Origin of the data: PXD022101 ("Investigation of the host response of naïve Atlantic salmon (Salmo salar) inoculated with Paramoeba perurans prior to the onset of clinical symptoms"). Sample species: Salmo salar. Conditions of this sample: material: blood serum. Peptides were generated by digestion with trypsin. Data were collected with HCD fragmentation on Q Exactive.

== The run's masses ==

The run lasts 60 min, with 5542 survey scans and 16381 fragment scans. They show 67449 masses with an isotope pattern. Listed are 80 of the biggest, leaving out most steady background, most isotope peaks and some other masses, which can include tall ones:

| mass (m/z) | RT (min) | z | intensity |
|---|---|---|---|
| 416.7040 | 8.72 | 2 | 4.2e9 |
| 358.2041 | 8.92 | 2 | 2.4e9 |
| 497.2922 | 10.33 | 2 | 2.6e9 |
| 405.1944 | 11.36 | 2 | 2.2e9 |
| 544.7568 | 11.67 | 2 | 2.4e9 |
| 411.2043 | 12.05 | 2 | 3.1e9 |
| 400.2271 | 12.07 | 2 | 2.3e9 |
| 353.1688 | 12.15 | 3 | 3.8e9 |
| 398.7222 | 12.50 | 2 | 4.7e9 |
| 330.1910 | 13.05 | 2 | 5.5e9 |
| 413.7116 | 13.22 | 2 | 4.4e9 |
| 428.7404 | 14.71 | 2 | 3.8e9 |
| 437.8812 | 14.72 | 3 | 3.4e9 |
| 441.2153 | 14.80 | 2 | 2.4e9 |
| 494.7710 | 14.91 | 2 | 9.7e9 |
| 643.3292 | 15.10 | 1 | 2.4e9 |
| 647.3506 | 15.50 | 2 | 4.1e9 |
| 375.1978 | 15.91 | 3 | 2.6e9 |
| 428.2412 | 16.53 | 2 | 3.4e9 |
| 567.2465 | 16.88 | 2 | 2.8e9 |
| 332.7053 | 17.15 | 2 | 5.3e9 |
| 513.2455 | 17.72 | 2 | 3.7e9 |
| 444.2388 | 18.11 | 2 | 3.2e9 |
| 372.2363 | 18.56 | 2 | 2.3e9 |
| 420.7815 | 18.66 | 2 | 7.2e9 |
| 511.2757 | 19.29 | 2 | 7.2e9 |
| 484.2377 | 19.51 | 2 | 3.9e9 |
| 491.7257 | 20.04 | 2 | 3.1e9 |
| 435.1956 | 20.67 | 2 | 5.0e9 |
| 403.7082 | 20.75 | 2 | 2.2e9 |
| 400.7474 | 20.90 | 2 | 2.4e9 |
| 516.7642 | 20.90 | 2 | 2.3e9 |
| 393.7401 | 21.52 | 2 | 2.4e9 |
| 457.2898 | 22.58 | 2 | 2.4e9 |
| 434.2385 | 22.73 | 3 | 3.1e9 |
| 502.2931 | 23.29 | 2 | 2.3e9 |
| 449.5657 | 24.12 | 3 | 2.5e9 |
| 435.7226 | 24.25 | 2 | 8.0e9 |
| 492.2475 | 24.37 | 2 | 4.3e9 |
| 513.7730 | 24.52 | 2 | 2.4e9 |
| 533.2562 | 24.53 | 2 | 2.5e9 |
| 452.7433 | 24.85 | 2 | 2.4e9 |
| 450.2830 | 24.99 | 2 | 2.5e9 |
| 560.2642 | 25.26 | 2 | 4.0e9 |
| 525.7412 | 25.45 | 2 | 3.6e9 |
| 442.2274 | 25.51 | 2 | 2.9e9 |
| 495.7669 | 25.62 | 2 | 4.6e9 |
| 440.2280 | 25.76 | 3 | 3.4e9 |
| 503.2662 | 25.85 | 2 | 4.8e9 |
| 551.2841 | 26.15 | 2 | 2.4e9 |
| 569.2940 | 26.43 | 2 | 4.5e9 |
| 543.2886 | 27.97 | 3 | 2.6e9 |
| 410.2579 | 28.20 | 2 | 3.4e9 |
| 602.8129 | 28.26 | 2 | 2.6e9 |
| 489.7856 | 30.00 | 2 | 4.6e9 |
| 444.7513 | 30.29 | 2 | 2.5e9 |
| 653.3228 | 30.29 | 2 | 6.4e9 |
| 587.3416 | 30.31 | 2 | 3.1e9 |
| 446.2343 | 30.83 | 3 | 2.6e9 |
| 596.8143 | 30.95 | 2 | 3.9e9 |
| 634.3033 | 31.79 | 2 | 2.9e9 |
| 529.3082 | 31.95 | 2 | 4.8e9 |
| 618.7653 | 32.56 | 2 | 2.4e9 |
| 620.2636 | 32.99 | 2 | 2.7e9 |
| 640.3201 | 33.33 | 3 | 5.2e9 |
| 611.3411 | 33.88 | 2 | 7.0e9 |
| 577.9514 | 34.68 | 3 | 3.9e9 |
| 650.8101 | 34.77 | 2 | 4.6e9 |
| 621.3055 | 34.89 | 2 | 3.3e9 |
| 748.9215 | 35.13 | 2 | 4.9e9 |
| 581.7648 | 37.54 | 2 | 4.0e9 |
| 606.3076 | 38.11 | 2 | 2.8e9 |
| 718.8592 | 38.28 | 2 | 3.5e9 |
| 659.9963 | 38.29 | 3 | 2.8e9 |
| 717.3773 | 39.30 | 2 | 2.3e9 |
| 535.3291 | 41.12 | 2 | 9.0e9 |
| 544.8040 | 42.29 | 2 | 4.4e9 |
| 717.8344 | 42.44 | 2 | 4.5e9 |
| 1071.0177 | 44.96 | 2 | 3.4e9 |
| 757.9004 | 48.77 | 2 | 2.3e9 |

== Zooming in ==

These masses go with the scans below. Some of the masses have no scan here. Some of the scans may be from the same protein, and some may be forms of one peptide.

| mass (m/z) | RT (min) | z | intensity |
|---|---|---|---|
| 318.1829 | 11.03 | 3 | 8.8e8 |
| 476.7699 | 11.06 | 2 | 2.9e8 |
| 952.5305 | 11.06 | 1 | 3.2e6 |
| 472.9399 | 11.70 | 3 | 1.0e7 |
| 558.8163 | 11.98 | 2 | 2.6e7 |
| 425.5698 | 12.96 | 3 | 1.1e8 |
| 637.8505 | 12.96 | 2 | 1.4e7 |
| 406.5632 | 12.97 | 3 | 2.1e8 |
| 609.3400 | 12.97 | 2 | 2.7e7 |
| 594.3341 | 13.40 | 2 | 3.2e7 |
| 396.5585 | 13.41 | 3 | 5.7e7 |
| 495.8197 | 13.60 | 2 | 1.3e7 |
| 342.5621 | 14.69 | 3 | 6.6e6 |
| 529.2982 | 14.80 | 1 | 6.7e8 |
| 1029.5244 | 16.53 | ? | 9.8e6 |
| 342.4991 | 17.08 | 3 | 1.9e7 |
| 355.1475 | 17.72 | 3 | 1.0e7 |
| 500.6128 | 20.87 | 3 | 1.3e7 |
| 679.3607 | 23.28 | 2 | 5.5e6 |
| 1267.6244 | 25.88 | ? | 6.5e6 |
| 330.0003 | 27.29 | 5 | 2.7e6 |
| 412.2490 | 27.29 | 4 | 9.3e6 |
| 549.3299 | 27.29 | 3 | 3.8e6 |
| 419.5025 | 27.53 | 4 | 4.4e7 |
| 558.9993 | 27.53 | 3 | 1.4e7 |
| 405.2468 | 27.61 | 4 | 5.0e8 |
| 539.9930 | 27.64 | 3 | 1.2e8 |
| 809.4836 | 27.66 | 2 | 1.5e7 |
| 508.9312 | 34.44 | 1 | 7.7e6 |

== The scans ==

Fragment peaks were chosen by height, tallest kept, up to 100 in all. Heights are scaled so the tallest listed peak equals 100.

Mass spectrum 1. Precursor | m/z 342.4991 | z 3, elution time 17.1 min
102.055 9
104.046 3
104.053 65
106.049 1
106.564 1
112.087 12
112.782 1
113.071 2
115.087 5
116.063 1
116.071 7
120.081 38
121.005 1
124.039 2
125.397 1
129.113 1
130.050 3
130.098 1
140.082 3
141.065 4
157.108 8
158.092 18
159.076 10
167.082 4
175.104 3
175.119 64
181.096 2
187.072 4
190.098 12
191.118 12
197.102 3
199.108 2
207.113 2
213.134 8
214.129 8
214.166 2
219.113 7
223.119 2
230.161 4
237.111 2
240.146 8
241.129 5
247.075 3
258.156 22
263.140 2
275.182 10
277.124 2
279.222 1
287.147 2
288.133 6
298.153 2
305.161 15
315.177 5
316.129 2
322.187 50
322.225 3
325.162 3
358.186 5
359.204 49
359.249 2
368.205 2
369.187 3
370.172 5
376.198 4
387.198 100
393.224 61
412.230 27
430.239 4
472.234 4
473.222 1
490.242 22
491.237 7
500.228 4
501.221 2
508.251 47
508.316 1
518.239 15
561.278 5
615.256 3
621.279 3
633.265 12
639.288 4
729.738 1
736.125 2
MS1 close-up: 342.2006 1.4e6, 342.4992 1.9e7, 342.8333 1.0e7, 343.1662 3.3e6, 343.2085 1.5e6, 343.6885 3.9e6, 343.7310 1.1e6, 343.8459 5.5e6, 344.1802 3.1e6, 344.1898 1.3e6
Peptide call: RTEMDAFR
P(correct): 99%
From: Apolipoprotein A-I isoform X1 (LOC100136573, A0A1S3NQ06)
Peak identities: y1 175.119; y2 322.187; y3 393.224; y4 508.251; y5 639.288; b2 258.156; b3 387.198; b4 518.239; b5 633.265; y1-18 157.108; y1-17 158.092; y2-17 305.161; y3-17 376.198; y4-18 490.242; y5-18 621.279; b2-18 240.146; b2-17 241.129; b3-18 369.187; b3-17 370.172; b4-18 500.228; b5-18 615.256; a1 129.113; a2 230.161; a3 359.204; int DA-28 159.076; int DA 187.072; int AF-28 191.118; int AF 219.113; int MD 247.075; immonium E 102.055; immonium M 104.053; immonium R-17 112.087; immonium F 120.081

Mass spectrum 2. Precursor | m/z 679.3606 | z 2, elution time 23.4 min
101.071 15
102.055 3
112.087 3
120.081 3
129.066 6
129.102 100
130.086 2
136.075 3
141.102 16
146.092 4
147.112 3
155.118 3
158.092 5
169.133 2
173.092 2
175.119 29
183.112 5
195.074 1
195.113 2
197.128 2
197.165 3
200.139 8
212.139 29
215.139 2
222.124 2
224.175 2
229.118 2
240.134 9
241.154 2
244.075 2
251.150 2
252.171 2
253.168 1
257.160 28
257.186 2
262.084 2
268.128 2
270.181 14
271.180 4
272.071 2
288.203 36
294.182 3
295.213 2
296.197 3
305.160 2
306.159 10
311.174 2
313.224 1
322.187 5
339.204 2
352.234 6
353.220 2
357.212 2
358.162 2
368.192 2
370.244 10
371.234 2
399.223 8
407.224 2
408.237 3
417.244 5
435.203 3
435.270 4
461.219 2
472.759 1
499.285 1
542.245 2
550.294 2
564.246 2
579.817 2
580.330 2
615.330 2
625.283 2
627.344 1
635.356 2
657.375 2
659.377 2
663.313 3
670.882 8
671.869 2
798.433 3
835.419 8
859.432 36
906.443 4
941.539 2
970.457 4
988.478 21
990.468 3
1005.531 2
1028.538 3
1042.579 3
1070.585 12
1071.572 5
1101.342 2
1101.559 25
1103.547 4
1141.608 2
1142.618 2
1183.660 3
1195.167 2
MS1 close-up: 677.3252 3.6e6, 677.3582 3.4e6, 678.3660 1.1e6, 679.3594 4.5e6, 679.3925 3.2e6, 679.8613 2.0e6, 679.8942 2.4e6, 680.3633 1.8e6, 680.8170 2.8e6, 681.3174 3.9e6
Peptide call: [Carbamidomethyl]-AKIEPVVEEMR
P(correct): 55%
Competing matches: AK[Carbamidomethyl]IEPVVEEMR (30%)
Same sequence; the site is what is uncertain.
From: Apolipoprotein A-I isoform X1 (LOC100136573, A0A1S3NQ06)
Peak identities for the leading candidate: y1 175.119; y2 306.159; y3 435.203; y4 564.246; y5 663.313; y7 859.432; y8 988.478; y9 1101.559; y10^2+ 615.330; b1 129.066; b2 257.160; b3 370.244; b4 499.285; y1-17 158.092; y8-18 970.457; b2-17 240.134; b3-18 352.234; b3-17 353.220; b6-18^2+ 339.204; a1 101.071; int PVV 296.197; int VEE 358.162; immonium E 102.055; immonium R-17 112.087

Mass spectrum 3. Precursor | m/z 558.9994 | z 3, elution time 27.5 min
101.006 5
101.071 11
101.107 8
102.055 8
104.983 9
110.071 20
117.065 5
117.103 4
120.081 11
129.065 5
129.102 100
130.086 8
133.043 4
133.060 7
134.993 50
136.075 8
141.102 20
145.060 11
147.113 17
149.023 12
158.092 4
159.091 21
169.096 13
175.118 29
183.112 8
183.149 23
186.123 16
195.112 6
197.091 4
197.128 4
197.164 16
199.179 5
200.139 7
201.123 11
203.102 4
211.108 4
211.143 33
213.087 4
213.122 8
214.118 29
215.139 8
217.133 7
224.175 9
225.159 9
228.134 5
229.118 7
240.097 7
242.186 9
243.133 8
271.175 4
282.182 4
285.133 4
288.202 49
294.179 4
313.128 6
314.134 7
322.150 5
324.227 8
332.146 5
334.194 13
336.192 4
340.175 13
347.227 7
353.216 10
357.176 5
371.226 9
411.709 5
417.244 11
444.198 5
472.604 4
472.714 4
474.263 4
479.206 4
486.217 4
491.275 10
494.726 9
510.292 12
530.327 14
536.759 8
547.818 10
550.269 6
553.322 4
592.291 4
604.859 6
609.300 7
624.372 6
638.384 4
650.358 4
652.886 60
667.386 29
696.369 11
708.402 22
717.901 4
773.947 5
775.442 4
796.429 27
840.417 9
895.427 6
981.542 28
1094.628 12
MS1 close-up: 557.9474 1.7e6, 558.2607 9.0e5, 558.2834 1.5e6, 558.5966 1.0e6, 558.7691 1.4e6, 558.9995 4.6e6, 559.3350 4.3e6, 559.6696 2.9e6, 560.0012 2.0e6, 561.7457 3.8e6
Peptide call: KLEPLIK[Carbamidomethyl]EHIELR
P(correct): 90%
From: Apolipoprotein A-I isoform X1 (LOC100136573, A0A1S3NQ06)
Peak identities: y1 175.118; y2 288.202; y3 417.244; y4 530.327; y5 667.386; y5^2+ 334.194; y6 796.429; y7 981.542; y7^2+ 491.275; y8 1094.628; y8^2+ 547.818; y10^2+ 652.886; y12^2+ 773.947; b2 242.186; b3 371.226; y1-17 158.092; y2-17 271.175; y5-17 650.358; y11-18^2+ 708.402; b2-18 224.175; b2-17 225.159; b3-18 353.216; b5-18^2+ 282.182; a1 101.107; precursor-17^3+ 553.322; int PLI 324.227; int PLIK[Carbamidomethyl]E 638.384; int PLIK[Carbamidomethyl]EH 775.442; immonium E 102.055; immonium H 110.071

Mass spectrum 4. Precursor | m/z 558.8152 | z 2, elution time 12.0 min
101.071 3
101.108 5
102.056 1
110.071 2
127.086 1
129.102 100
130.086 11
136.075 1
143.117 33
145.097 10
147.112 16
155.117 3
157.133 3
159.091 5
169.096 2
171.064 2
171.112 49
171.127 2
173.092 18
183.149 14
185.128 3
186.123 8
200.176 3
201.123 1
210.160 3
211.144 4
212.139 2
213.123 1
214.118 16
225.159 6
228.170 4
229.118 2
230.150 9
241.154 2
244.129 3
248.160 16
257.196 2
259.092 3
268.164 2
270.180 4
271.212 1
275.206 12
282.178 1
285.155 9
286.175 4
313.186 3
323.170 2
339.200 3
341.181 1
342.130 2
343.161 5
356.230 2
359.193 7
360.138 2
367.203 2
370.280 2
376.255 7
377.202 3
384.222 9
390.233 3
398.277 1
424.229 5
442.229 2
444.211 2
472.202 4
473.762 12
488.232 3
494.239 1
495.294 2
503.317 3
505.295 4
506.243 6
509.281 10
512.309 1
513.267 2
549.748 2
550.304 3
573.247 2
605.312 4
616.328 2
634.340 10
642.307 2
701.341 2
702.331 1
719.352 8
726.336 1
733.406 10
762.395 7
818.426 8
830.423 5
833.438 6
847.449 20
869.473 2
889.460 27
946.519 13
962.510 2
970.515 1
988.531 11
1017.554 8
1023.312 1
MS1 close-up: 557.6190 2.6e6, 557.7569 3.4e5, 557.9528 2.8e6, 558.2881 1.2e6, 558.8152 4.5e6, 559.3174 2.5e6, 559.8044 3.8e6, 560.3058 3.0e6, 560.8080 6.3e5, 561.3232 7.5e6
Peptide call: unidentified

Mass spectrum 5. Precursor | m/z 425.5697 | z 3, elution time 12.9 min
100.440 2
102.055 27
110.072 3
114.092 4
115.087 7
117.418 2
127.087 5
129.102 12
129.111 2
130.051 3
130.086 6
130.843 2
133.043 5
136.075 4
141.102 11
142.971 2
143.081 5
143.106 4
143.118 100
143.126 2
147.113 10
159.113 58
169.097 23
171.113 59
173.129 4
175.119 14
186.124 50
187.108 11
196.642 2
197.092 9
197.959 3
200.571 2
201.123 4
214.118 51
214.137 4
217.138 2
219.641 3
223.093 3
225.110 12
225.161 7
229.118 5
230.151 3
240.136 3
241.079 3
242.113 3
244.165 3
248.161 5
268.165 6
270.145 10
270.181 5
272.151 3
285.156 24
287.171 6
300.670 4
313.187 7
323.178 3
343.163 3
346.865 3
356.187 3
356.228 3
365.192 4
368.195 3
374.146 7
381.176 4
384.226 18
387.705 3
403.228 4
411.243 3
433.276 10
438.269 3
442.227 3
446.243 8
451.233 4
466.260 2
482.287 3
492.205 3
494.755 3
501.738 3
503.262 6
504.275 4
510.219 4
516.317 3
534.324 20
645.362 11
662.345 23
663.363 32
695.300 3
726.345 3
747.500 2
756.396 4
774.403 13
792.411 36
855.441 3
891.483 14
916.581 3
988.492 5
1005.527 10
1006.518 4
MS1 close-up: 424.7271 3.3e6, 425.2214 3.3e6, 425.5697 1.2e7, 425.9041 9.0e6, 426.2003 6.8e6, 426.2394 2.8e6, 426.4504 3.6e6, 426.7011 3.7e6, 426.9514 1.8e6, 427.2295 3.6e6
Peptide call: VAVNVEETK[Carbamidomethyl]TK
P(correct): 90%
From: Apolipoprotein A-I isoform X1 (LOC100136573, A0A1S3NQ06)
Peak identities: y1 147.113; y2 248.161; y3 433.276; y3^2+ 217.138; y4 534.324; y5 663.363; y6 792.411; y7 891.483; y7^2+ 446.243; y8 1005.527; y8^2+ 503.262; b2 171.113; b3 270.181; b4 384.226; y1-18 129.102; y1-17 130.086; y2-18 230.151; y4-18 516.317; y5-18 645.362; y5-18^2+ 323.178; y6-18 774.403; y6-18^2+ 387.705; y8-17 988.492; y8-17^2+ 494.755; b5-17 466.260; a2 143.118; a4 356.228; int VN-28 186.124; int VE-28 201.123; int VN 214.118; int VE 229.118; int AVN 285.156; int TK[Carbamidomethyl] 287.171; int VNV 313.187; int NVE 343.163; int VNVE 442.227; immonium E 102.055

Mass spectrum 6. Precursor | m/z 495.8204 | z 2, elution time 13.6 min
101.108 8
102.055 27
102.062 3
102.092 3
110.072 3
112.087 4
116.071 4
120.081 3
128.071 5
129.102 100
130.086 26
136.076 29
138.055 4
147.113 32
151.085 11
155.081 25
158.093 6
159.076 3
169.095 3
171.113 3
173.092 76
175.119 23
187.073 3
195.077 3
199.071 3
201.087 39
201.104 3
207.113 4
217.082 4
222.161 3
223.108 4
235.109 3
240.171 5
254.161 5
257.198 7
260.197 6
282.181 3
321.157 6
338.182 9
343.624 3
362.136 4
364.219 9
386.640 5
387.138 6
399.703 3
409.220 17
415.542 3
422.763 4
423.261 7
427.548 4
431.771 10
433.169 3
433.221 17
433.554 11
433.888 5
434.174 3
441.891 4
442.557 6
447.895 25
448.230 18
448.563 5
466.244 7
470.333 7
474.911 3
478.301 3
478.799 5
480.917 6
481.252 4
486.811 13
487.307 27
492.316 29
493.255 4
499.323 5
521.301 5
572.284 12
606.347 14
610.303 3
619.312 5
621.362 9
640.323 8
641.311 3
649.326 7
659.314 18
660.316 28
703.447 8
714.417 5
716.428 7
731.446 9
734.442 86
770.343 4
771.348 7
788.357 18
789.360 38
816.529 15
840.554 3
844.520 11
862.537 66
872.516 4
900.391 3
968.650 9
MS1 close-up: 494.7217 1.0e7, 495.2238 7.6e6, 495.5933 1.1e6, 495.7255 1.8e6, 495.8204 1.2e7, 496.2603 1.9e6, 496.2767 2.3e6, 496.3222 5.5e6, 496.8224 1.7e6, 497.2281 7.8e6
Peptide call: KKLEPLIK with a sodium ion in place of a proton (+21.982 Da); the site is not settled
P(correct): 90%
From: Apolipoprotein A-I isoform X1 (LOC100136573, A0A1S3NQ06)
Peak identities: y1 147.113; y2 260.197; y4 470.333; y5 621.362; y6 734.442; y7 862.537; y7^2+ 431.771; b2 257.198; b4 521.301; b6 731.446; b7 844.520; b7^2+ 422.763; y1-18 129.102; y1-17 130.086; y6-18 716.428; y7-17^2+ 423.261; b2-17 240.171; b6-17 714.417; a1 101.108; a6 703.447; a7 816.529; precursor-18^2+ 486.811; precursor-17^2+ 487.307

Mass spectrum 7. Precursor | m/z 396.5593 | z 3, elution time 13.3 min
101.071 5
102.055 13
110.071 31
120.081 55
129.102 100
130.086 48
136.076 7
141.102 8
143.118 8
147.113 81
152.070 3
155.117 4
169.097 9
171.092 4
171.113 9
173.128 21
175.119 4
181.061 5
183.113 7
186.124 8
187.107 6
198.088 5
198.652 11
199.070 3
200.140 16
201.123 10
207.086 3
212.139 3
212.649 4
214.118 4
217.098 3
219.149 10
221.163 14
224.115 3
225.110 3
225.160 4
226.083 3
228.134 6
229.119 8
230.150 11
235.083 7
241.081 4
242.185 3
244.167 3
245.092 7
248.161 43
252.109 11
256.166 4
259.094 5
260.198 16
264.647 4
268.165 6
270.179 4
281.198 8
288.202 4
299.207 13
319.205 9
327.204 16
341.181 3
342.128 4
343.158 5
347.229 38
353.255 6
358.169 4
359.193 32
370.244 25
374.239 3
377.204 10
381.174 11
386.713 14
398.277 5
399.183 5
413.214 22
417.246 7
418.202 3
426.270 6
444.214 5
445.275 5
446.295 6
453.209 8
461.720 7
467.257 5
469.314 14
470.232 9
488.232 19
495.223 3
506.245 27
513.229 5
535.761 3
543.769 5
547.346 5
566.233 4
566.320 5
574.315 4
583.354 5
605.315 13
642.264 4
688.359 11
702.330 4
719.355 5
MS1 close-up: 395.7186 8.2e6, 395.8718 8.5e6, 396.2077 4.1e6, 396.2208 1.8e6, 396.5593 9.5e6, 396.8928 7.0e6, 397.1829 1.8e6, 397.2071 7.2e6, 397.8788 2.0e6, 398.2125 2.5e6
Peptide call: AKVAVNVEETK
P(correct): 99%
From: Apolipoprotein A-I isoform X1 (LOC100136573, A0A1S3NQ06)
Peak identities: y1 147.113; y2 248.161; y3 377.204; y4 506.245; y5 605.315; y6 719.355; b2 200.140; b3 299.207; b4 370.244; b5 469.314; b6 583.354; y1-18 129.102; y1-17 130.086; y2-18 230.150; y3-18 359.193; y4-18 488.232; y6-17 702.330; b2-17 183.113; b3-18 281.198; b3-18^2+ 141.102; int VAV 270.179; int KVAV 398.277; immonium E 102.055

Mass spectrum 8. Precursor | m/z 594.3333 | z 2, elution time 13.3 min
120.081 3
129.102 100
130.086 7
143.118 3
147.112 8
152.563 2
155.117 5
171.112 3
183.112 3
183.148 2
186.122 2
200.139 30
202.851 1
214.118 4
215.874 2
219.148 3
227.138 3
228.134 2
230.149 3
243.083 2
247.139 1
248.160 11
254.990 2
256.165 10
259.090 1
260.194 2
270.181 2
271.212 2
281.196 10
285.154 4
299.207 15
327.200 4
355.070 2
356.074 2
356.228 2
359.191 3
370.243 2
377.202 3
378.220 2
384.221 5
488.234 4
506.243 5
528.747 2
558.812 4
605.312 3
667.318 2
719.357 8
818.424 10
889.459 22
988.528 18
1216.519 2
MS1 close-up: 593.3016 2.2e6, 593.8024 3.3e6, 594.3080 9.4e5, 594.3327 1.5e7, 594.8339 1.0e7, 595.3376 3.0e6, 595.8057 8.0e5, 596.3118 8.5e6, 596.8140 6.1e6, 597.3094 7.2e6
The same neutral mass as scan 7, in a different charge state and at about the same time. Shared peaks include scan 7's b3, b4, y1, y2, y3, y4, y5 and y6.
Peptide call: AKVAVNVEETK
P(correct): 99%
From: Apolipoprotein A-I isoform X1 (LOC100136573, A0A1S3NQ06)
Peak identities: y1 147.112; y2 248.160; y3 377.202; y4 506.243; y5 605.312; y6 719.357; y7 818.424; y8 889.459; y9 988.528; y10^2+ 558.812; b2 200.139; b3 299.207; b4 370.243; y1-18 129.102; y1-17 130.086; y2-18 230.149; y3-18 359.191; y4-18 488.234; b2-17 183.112; b3-18 281.196; a3 271.212; int VA-28 143.118; int VA 171.112; int VN-28 186.122; int VN 214.118; int EE 259.090; int VAV 270.181; int AVN 285.154; int VAVN 384.221

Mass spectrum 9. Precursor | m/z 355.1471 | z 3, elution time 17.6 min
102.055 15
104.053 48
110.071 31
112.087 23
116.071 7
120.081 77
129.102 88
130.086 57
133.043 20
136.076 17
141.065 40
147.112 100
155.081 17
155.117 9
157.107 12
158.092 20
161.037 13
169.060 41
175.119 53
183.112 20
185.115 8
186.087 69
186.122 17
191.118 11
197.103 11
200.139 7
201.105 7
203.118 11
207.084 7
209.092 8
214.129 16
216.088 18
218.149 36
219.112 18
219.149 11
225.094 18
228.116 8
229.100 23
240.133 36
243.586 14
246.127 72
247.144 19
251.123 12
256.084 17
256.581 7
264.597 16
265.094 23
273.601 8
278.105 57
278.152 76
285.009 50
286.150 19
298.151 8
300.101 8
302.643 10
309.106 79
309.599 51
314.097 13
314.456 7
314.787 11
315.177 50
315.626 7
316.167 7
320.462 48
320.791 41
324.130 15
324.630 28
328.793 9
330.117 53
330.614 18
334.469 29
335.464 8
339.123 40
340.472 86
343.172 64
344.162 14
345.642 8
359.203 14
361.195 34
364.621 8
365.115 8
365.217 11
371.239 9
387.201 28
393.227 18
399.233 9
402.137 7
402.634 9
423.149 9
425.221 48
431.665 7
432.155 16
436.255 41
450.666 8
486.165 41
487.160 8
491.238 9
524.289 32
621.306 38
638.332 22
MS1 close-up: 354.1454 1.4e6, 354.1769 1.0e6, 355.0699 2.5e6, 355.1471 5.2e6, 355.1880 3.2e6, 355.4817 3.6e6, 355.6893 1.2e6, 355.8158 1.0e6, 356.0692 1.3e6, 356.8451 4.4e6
Peptide call: none found

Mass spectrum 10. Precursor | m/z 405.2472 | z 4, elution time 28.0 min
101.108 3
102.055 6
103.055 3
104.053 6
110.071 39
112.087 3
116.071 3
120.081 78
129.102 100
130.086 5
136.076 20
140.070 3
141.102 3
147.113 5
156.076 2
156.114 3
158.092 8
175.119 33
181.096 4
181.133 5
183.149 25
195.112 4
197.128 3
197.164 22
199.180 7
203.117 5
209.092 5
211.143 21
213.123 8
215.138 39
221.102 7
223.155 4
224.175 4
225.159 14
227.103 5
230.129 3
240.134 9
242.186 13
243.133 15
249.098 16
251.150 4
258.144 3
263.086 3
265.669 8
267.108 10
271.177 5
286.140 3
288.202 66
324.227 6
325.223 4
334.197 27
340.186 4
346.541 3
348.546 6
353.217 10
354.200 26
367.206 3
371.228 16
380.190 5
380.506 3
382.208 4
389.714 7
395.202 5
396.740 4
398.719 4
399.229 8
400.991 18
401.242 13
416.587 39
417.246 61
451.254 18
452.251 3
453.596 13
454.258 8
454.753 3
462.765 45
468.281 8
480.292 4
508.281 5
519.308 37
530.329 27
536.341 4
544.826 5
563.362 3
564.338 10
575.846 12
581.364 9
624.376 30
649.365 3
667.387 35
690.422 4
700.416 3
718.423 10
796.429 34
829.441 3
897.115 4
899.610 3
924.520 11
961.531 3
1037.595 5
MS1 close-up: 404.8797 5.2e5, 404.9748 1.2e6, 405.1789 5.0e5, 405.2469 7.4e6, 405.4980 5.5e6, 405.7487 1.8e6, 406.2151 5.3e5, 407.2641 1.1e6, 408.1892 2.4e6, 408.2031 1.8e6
Relative to scan 3, the neutral mass is about 57.02 Da lighter. The peaks in common include that scan's b3, y1, y2, y3, y4, y5, y5^2+ and y6. Moved by the same mass, divided by the ion's charge: scan 3's y7 to 924.520, y7^2+ to 462.765, y8^2+ to 519.308, y10^2+ to 624.376.
Peptide call: KLEPLIKEHIELR
P(correct): 99%
From: Apolipoprotein A-I isoform X1 (LOC100136573, A0A1S3NQ06)
Peak identities: y1 175.119; y2 288.202; y3 417.246; y4 530.329; y4^2+ 265.669; y5 667.387; y5^2+ 334.197; y6 796.429; y6^2+ 398.719; y7 924.520; y7^2+ 462.765; y8^2+ 519.308; y8^3+ 346.541; y9^2+ 575.846; y10^2+ 624.376; y10^3+ 416.587; b2 242.186; b3 371.228; b4 468.281; b5 581.364; b9^2+ 544.826; y1-17 158.092; y2-17 271.177; y6-18^2+ 389.714; b2-18 224.175; b2-17 225.159; b3-18 353.217; b3-17 354.200; b4-17 451.254; b5-17 564.338; a1 101.108; precursor-17^4+ 400.991; int PL-28 183.149; int EP-18 209.092; int PL 211.143; int LE-28 215.138; int HI-28 223.155; int EP 227.103; int KE-18 240.134; int LE 243.133; int EH-18 249.098; int HI 251.150; int KE 258.144; int EH 267.108; int PLI 324.227; int LEP 340.186; int EHI 380.190; int KEH 395.202; int PLIKEH 718.423; immonium E 102.055; immonium H 110.071; immonium R-17 112.087; precursor-17^4+ iso1 401.242

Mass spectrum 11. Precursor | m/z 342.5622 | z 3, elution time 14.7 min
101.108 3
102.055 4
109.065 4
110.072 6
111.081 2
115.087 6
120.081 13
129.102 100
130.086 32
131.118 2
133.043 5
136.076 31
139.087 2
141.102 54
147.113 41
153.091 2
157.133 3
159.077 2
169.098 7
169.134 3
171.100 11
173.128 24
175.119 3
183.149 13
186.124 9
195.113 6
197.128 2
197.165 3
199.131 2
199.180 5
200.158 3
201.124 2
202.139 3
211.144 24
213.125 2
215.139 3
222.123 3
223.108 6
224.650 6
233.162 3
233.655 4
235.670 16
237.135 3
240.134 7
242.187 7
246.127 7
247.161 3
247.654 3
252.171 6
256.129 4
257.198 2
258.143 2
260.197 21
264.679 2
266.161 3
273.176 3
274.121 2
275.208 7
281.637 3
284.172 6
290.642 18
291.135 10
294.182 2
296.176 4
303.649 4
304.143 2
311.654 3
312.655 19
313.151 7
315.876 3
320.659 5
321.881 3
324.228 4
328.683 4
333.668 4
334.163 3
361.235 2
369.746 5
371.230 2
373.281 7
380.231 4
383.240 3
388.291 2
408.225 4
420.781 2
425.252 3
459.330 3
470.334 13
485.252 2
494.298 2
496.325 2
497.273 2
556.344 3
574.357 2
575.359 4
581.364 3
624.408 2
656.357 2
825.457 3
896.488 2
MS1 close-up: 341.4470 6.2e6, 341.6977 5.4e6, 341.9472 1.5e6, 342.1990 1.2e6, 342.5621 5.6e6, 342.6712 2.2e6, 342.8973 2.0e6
Relative to scan 6, the neutral mass is about 35.04 Da heavier. The peaks in common include that scan's y1, y2 and y4. Moved by the same mass: that scan's b4 to 556.344.
Peptide call: K[Carbamidomethyl]KLEPLIK
P(correct): 65%
From: Apolipoprotein A-I isoform X1 (LOC100136573, A0A1S3NQ06), if the peptide is right
Peak identities: y1 147.113; y2 260.197; y3 373.281; y4 470.334; y4^2+ 235.670; y7^2+ 420.781; b4 556.344; y1-18 129.102; y1-17 130.086; y2-18 242.187; y5-18 581.364; immonium K 101.108; immonium E 102.055

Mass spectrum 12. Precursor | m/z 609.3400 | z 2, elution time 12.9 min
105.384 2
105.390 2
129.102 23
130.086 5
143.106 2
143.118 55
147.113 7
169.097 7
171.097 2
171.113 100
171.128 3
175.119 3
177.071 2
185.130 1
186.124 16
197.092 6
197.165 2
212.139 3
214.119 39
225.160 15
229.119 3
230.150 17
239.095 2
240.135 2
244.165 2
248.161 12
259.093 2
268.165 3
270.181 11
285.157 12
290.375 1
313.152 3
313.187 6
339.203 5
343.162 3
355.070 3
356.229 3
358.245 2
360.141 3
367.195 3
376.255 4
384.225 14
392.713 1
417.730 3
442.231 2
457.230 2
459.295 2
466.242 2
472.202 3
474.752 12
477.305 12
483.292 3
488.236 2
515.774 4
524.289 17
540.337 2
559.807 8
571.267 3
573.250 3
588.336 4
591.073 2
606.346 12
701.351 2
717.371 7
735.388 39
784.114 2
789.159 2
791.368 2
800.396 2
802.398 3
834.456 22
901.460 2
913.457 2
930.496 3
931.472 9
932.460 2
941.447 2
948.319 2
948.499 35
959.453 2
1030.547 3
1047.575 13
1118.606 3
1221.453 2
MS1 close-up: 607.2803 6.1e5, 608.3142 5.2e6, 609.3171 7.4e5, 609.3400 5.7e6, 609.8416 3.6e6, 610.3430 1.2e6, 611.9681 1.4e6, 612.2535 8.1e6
Relative to scan 5, this peptide measures about 57.02 Da lighter. The peaks in common include scan 5's b2, b3, b4, y1 and y2. Moved by the same mass: scan 5's y3 to 376.255, y4 to 477.305, y5 to 606.346, y6 to 735.388, y7 to 834.456.
Peptide call: VAVNVEETKTK
P(correct): 99%
From: Apolipoprotein A-I isoform X1 (LOC100136573, A0A1S3NQ06)
Peak identities: y1 147.113; y2 248.161; y3 376.255; y4 477.305; y5 606.346; y6 735.388; y7 834.456; y7^2+ 417.730; y8 948.499; y8^2+ 474.752; y9 1047.575; y9^2+ 524.289; y10 1118.606; y10^2+ 559.807; b2 171.113; b3 270.181; b4 384.225; b5 483.292; y1-18 129.102; y1-17 130.086; y2-18 230.150; y3-18 358.245; y4-18 459.295; y5-18 588.336; y6-18 717.371; y8-18 930.496; y8-17 931.472; y8-17^2+ 466.242; y9-17 1030.547; y9-17^2+ 515.774; b4-17 367.195; a2 143.118; a4 356.229; int VN-28 186.124; int VN 214.119; int VE 229.119; int EE 259.093; int AVN 285.157; int VNV 313.187; int NVE 343.162; int EET 360.141; int VNVE 442.231; int NVEE 472.202; int EETK 488.236

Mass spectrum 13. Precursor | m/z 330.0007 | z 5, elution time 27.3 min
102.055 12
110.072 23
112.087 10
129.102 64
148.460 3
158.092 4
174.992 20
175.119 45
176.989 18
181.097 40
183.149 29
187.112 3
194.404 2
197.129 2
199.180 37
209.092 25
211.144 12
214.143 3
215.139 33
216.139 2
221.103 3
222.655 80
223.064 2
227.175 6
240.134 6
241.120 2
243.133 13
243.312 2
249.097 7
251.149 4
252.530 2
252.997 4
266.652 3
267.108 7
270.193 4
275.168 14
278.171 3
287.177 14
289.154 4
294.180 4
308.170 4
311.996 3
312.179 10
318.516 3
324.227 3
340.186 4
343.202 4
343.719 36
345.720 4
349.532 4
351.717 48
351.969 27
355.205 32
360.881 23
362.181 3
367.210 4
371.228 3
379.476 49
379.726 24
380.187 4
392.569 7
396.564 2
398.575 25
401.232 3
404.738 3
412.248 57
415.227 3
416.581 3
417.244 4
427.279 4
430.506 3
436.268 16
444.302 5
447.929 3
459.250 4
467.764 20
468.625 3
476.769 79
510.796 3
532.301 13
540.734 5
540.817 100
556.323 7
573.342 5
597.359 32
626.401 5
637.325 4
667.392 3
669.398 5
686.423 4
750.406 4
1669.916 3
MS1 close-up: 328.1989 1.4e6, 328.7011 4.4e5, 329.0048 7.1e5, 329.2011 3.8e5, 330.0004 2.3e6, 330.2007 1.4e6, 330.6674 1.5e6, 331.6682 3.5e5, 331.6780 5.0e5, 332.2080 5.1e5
Peptide call: LEPLIKEHIELRR
P(correct): 99%
From: Apolipoprotein A-I isoform X1 (LOC100136573, A0A1S3NQ06)
Peak identities: y1 175.119; y3 444.302; y3^2+ 222.655; y4 573.342; y4^2+ 287.177; y5 686.423; y5^2+ 343.719; y6^3+ 275.168; y7^2+ 476.769; y8^2+ 540.817; y8^3+ 360.881; y9^2+ 597.359; y9^3+ 398.575; y10^3+ 436.268; y11^3+ 468.625; b2 243.133; b3 340.186; b7^2+ 412.248; y1-17 158.092; y3-17 427.279; y3-17^2+ 214.143; y4-17 556.323; y4-18^2+ 278.171; y5-17 669.398; y7-18^2+ 467.764; y8-17^2+ 532.301; a2 215.139; int PL-28 183.149; int LI-28 199.180; int PL 211.144; int LI 227.175; int EH-18 249.097; int HI 251.149; int EH 267.108; int LR 270.193; int PLI 324.227; int IKE 371.228; immonium E 102.055; immonium H 110.072; immonium R-17 112.087

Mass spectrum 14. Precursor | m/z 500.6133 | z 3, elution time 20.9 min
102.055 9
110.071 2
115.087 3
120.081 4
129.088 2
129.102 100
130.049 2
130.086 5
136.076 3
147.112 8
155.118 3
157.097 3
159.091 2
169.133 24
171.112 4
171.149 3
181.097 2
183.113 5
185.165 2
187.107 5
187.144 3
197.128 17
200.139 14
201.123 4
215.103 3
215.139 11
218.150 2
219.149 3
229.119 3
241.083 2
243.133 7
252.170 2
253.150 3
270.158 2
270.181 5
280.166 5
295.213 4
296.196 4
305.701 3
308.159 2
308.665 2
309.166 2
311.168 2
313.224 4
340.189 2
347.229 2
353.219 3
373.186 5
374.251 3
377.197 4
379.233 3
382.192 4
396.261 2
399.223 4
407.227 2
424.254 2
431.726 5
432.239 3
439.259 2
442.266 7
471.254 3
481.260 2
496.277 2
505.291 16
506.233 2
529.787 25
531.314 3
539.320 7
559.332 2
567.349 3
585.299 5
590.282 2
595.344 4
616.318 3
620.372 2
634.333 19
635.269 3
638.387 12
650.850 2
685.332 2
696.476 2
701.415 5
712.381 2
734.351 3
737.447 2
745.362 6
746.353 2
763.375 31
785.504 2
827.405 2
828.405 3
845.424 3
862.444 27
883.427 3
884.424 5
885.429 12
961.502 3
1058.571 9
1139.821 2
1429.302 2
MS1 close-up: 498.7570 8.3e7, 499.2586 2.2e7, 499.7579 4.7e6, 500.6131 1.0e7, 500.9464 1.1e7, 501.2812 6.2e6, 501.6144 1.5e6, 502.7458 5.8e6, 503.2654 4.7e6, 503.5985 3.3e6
Peptide call: AKIEPVVEEMRAK
P(correct): 99%
From: Apolipoprotein A-I isoform X1 (LOC100136573, A0A1S3NQ06)
Peak identities: y1 147.112; y2 218.150; y3 374.251; y4 505.291; y4^2+ 253.150; y5 634.333; y6 763.375; y6^2+ 382.192; y7 862.444; y7^2+ 431.726; y8^2+ 481.260; y9 1058.571; y9^2+ 529.787; y11^2+ 650.850; b2 200.139; b3 313.224; b4 442.266; b5 539.320; b6 638.387; y1-18 129.102; y1-17 130.086; y2-17 201.123; y5-18 616.318; y5-18^2+ 308.665; y6-18 745.362; y6-17 746.353; y6-18^2+ 373.186; y7-17 845.424; y10-18^2+ 585.299; b2-17 183.113; b3-18 295.213; b3-17 296.196; b4-18 424.254; b6-18 620.372; int PV-28 169.133; int PV 197.128; int IE-28 215.139; int VE 229.119; int IE 243.133; int IEP 340.189; immonium E 102.055

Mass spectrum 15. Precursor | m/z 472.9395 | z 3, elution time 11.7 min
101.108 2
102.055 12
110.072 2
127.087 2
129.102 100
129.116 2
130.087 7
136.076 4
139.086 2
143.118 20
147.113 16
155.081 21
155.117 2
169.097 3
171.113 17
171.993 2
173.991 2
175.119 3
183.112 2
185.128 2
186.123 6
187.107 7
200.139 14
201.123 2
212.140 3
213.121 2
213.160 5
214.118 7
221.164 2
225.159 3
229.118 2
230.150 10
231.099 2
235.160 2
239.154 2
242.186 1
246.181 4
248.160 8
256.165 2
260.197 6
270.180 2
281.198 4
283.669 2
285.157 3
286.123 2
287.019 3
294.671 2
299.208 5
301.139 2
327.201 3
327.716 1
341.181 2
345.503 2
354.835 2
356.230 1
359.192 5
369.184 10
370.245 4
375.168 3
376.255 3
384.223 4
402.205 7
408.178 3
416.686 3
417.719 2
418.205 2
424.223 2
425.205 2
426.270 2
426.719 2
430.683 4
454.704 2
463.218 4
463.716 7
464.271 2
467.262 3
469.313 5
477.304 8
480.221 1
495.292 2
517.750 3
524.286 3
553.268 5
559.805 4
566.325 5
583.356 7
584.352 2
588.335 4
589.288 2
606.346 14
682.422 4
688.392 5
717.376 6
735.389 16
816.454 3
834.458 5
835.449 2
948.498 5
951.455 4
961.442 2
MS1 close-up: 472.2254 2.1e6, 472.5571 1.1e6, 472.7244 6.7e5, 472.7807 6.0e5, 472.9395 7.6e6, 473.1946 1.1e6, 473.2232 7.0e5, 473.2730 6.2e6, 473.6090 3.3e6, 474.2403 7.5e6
Compared with scan 12, this peptide measures about 199.13 Da heavier. Recurring here: that scan's y3, y4, y5, y6, y7, y8, y9^2+ and y10^2+. Shifted by that mass: that scan's b2 to 370.245 (b4 here), b3 to 469.313 (b5 here), b4 to 583.356 (b6 here), b5 to 682.422 (b7 here).
Peptide call: AKVAVNVEETKTK
P(correct): 99%
From: Apolipoprotein A-I isoform X1 (LOC100136573, A0A1S3NQ06)
Peak identities: y1 147.113; y2 248.160; y3 376.255; y4 477.304; y4^2+ 239.154; y5 606.346; y6 735.389; y7 834.458; y8 948.498; y9^2+ 524.286; y10^2+ 559.805; b2 200.139; b3 299.208; b4 370.245; b5 469.313; b5^2+ 235.160; b6 583.356; b7 682.422; y1-18 129.102; y1-17 130.087; y2-18 230.150; y5-18 588.335; y5-18^2+ 294.671; y6-18 717.376; y6-18^2+ 359.192; y7-18 816.454; b2-17 183.112; b3-18 281.198; b6-17 566.325; b6-17^2+ 283.669; precursor-17^3+ 467.262; int VAV 270.180; int AVN 285.157; int VAVN 384.223; immonium K 101.108; immonium E 102.055

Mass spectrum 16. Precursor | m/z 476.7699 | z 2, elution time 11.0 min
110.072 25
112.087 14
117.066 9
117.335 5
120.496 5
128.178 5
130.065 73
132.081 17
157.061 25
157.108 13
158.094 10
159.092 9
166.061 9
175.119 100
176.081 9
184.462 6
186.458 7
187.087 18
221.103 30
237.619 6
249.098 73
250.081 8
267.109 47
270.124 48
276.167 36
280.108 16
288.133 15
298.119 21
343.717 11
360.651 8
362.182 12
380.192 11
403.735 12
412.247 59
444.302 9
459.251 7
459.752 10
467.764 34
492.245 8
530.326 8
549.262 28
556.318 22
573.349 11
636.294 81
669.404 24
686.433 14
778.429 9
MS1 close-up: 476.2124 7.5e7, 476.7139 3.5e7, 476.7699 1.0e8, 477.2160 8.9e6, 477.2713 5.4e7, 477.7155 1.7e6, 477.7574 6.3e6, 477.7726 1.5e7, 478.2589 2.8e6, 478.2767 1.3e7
Compared with scan 13, this peptide measures about 693.44 Da lighter. The peaks in common include that scan's y1, y3, y4, y5 and y5^2+.
Peptide call: EHIELRR
P(correct): 95%
From: Apolipoprotein A-I isoform X1 (LOC100136573, A0A1S3NQ06)
Peak identities: y1 175.119; y3 444.302; y4 573.349; y5 686.433; y5^2+ 343.717; y6^2+ 412.247; b2 267.109; b3 380.192; b6 778.429; y1-18 157.108; y1-17 158.094; y4-17 556.318; y5-17 669.404; y6-17^2+ 403.735; b2-18 249.098; b3-18 362.182; precursor-18^2+ 467.764; immonium H 110.072; immonium R-17 112.087

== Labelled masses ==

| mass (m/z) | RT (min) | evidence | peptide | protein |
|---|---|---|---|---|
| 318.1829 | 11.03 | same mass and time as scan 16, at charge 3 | EHIELRR | Apolipoprotein A-I isoform X1 (A0A1S3NQ06) |
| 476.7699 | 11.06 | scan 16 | EHIELRR | Apolipoprotein A-I isoform X1 (A0A1S3NQ06) |
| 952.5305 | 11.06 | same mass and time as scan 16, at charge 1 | EHIELRR | Apolipoprotein A-I isoform X1 (A0A1S3NQ06) |
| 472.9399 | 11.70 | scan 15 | AKVAVNVEETKTK | Apolipoprotein A-I isoform X1 (A0A1S3NQ06) |
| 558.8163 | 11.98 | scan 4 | unassigned | - |
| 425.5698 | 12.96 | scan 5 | VAVNVEETK[Carbamidomethyl]TK | Apolipoprotein A-I isoform X1 (A0A1S3NQ06) |
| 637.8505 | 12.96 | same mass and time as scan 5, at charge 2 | VAVNVEETK[Carbamidomethyl]TK | Apolipoprotein A-I isoform X1 (A0A1S3NQ06) |
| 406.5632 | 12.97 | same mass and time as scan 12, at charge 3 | VAVNVEETKTK | Apolipoprotein A-I isoform X1 (A0A1S3NQ06) |
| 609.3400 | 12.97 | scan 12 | VAVNVEETKTK | Apolipoprotein A-I isoform X1 (A0A1S3NQ06) |
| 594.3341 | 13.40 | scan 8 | AKVAVNVEETK | Apolipoprotein A-I isoform X1 (A0A1S3NQ06) |
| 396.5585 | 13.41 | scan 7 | AKVAVNVEETK | Apolipoprotein A-I isoform X1 (A0A1S3NQ06) |
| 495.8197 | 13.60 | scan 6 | KKLEPLIK with a sodium ion in place of a proton (+21.982 Da) (unlocalised) | Apolipoprotein A-I isoform X1 (A0A1S3NQ06) |
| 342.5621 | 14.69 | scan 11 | K[Carbamidomethyl]KLEPLIK (uncertain) | Apolipoprotein A-I isoform X1 (A0A1S3NQ06), if the peptide is right |
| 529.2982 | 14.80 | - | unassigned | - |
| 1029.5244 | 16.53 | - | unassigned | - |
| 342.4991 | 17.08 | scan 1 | RTEMDAFR | Apolipoprotein A-I isoform X1 (A0A1S3NQ06) |
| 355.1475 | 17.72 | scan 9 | unassigned | - |
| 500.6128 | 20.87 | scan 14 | AKIEPVVEEMRAK | Apolipoprotein A-I isoform X1 (A0A1S3NQ06) |
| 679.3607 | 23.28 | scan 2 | [Carbamidomethyl]-AKIEPVVEEMR (site uncertain) | Apolipoprotein A-I isoform X1 (A0A1S3NQ06) |
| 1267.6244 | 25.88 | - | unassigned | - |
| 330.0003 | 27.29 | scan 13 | LEPLIKEHIELRR | Apolipoprotein A-I isoform X1 (A0A1S3NQ06) |
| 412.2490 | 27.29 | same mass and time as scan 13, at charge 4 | LEPLIKEHIELRR | Apolipoprotein A-I isoform X1 (A0A1S3NQ06) |
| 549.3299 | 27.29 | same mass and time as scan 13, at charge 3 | LEPLIKEHIELRR | Apolipoprotein A-I isoform X1 (A0A1S3NQ06) |
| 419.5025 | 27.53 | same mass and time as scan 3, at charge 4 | KLEPLIK[Carbamidomethyl]EHIELR | Apolipoprotein A-I isoform X1 (A0A1S3NQ06) |
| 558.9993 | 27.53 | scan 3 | KLEPLIK[Carbamidomethyl]EHIELR | Apolipoprotein A-I isoform X1 (A0A1S3NQ06) |
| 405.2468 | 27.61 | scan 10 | KLEPLIKEHIELR | Apolipoprotein A-I isoform X1 (A0A1S3NQ06) |
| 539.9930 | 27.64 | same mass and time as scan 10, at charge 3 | KLEPLIKEHIELR | Apolipoprotein A-I isoform X1 (A0A1S3NQ06) |
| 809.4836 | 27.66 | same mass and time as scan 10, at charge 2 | KLEPLIKEHIELR | Apolipoprotein A-I isoform X1 (A0A1S3NQ06) |
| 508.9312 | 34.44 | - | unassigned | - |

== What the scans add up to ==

- Scans 1, 2, 3, 5, 6, 7, 8, 10, 12, 13, 14, 15 and 16: 10 peptides of Apolipoprotein A-I isoform X1 (LOC100136573, A0A1S3NQ06). These scans cover residues 137-182 of its 262 residues. Scan 11 may belong here too.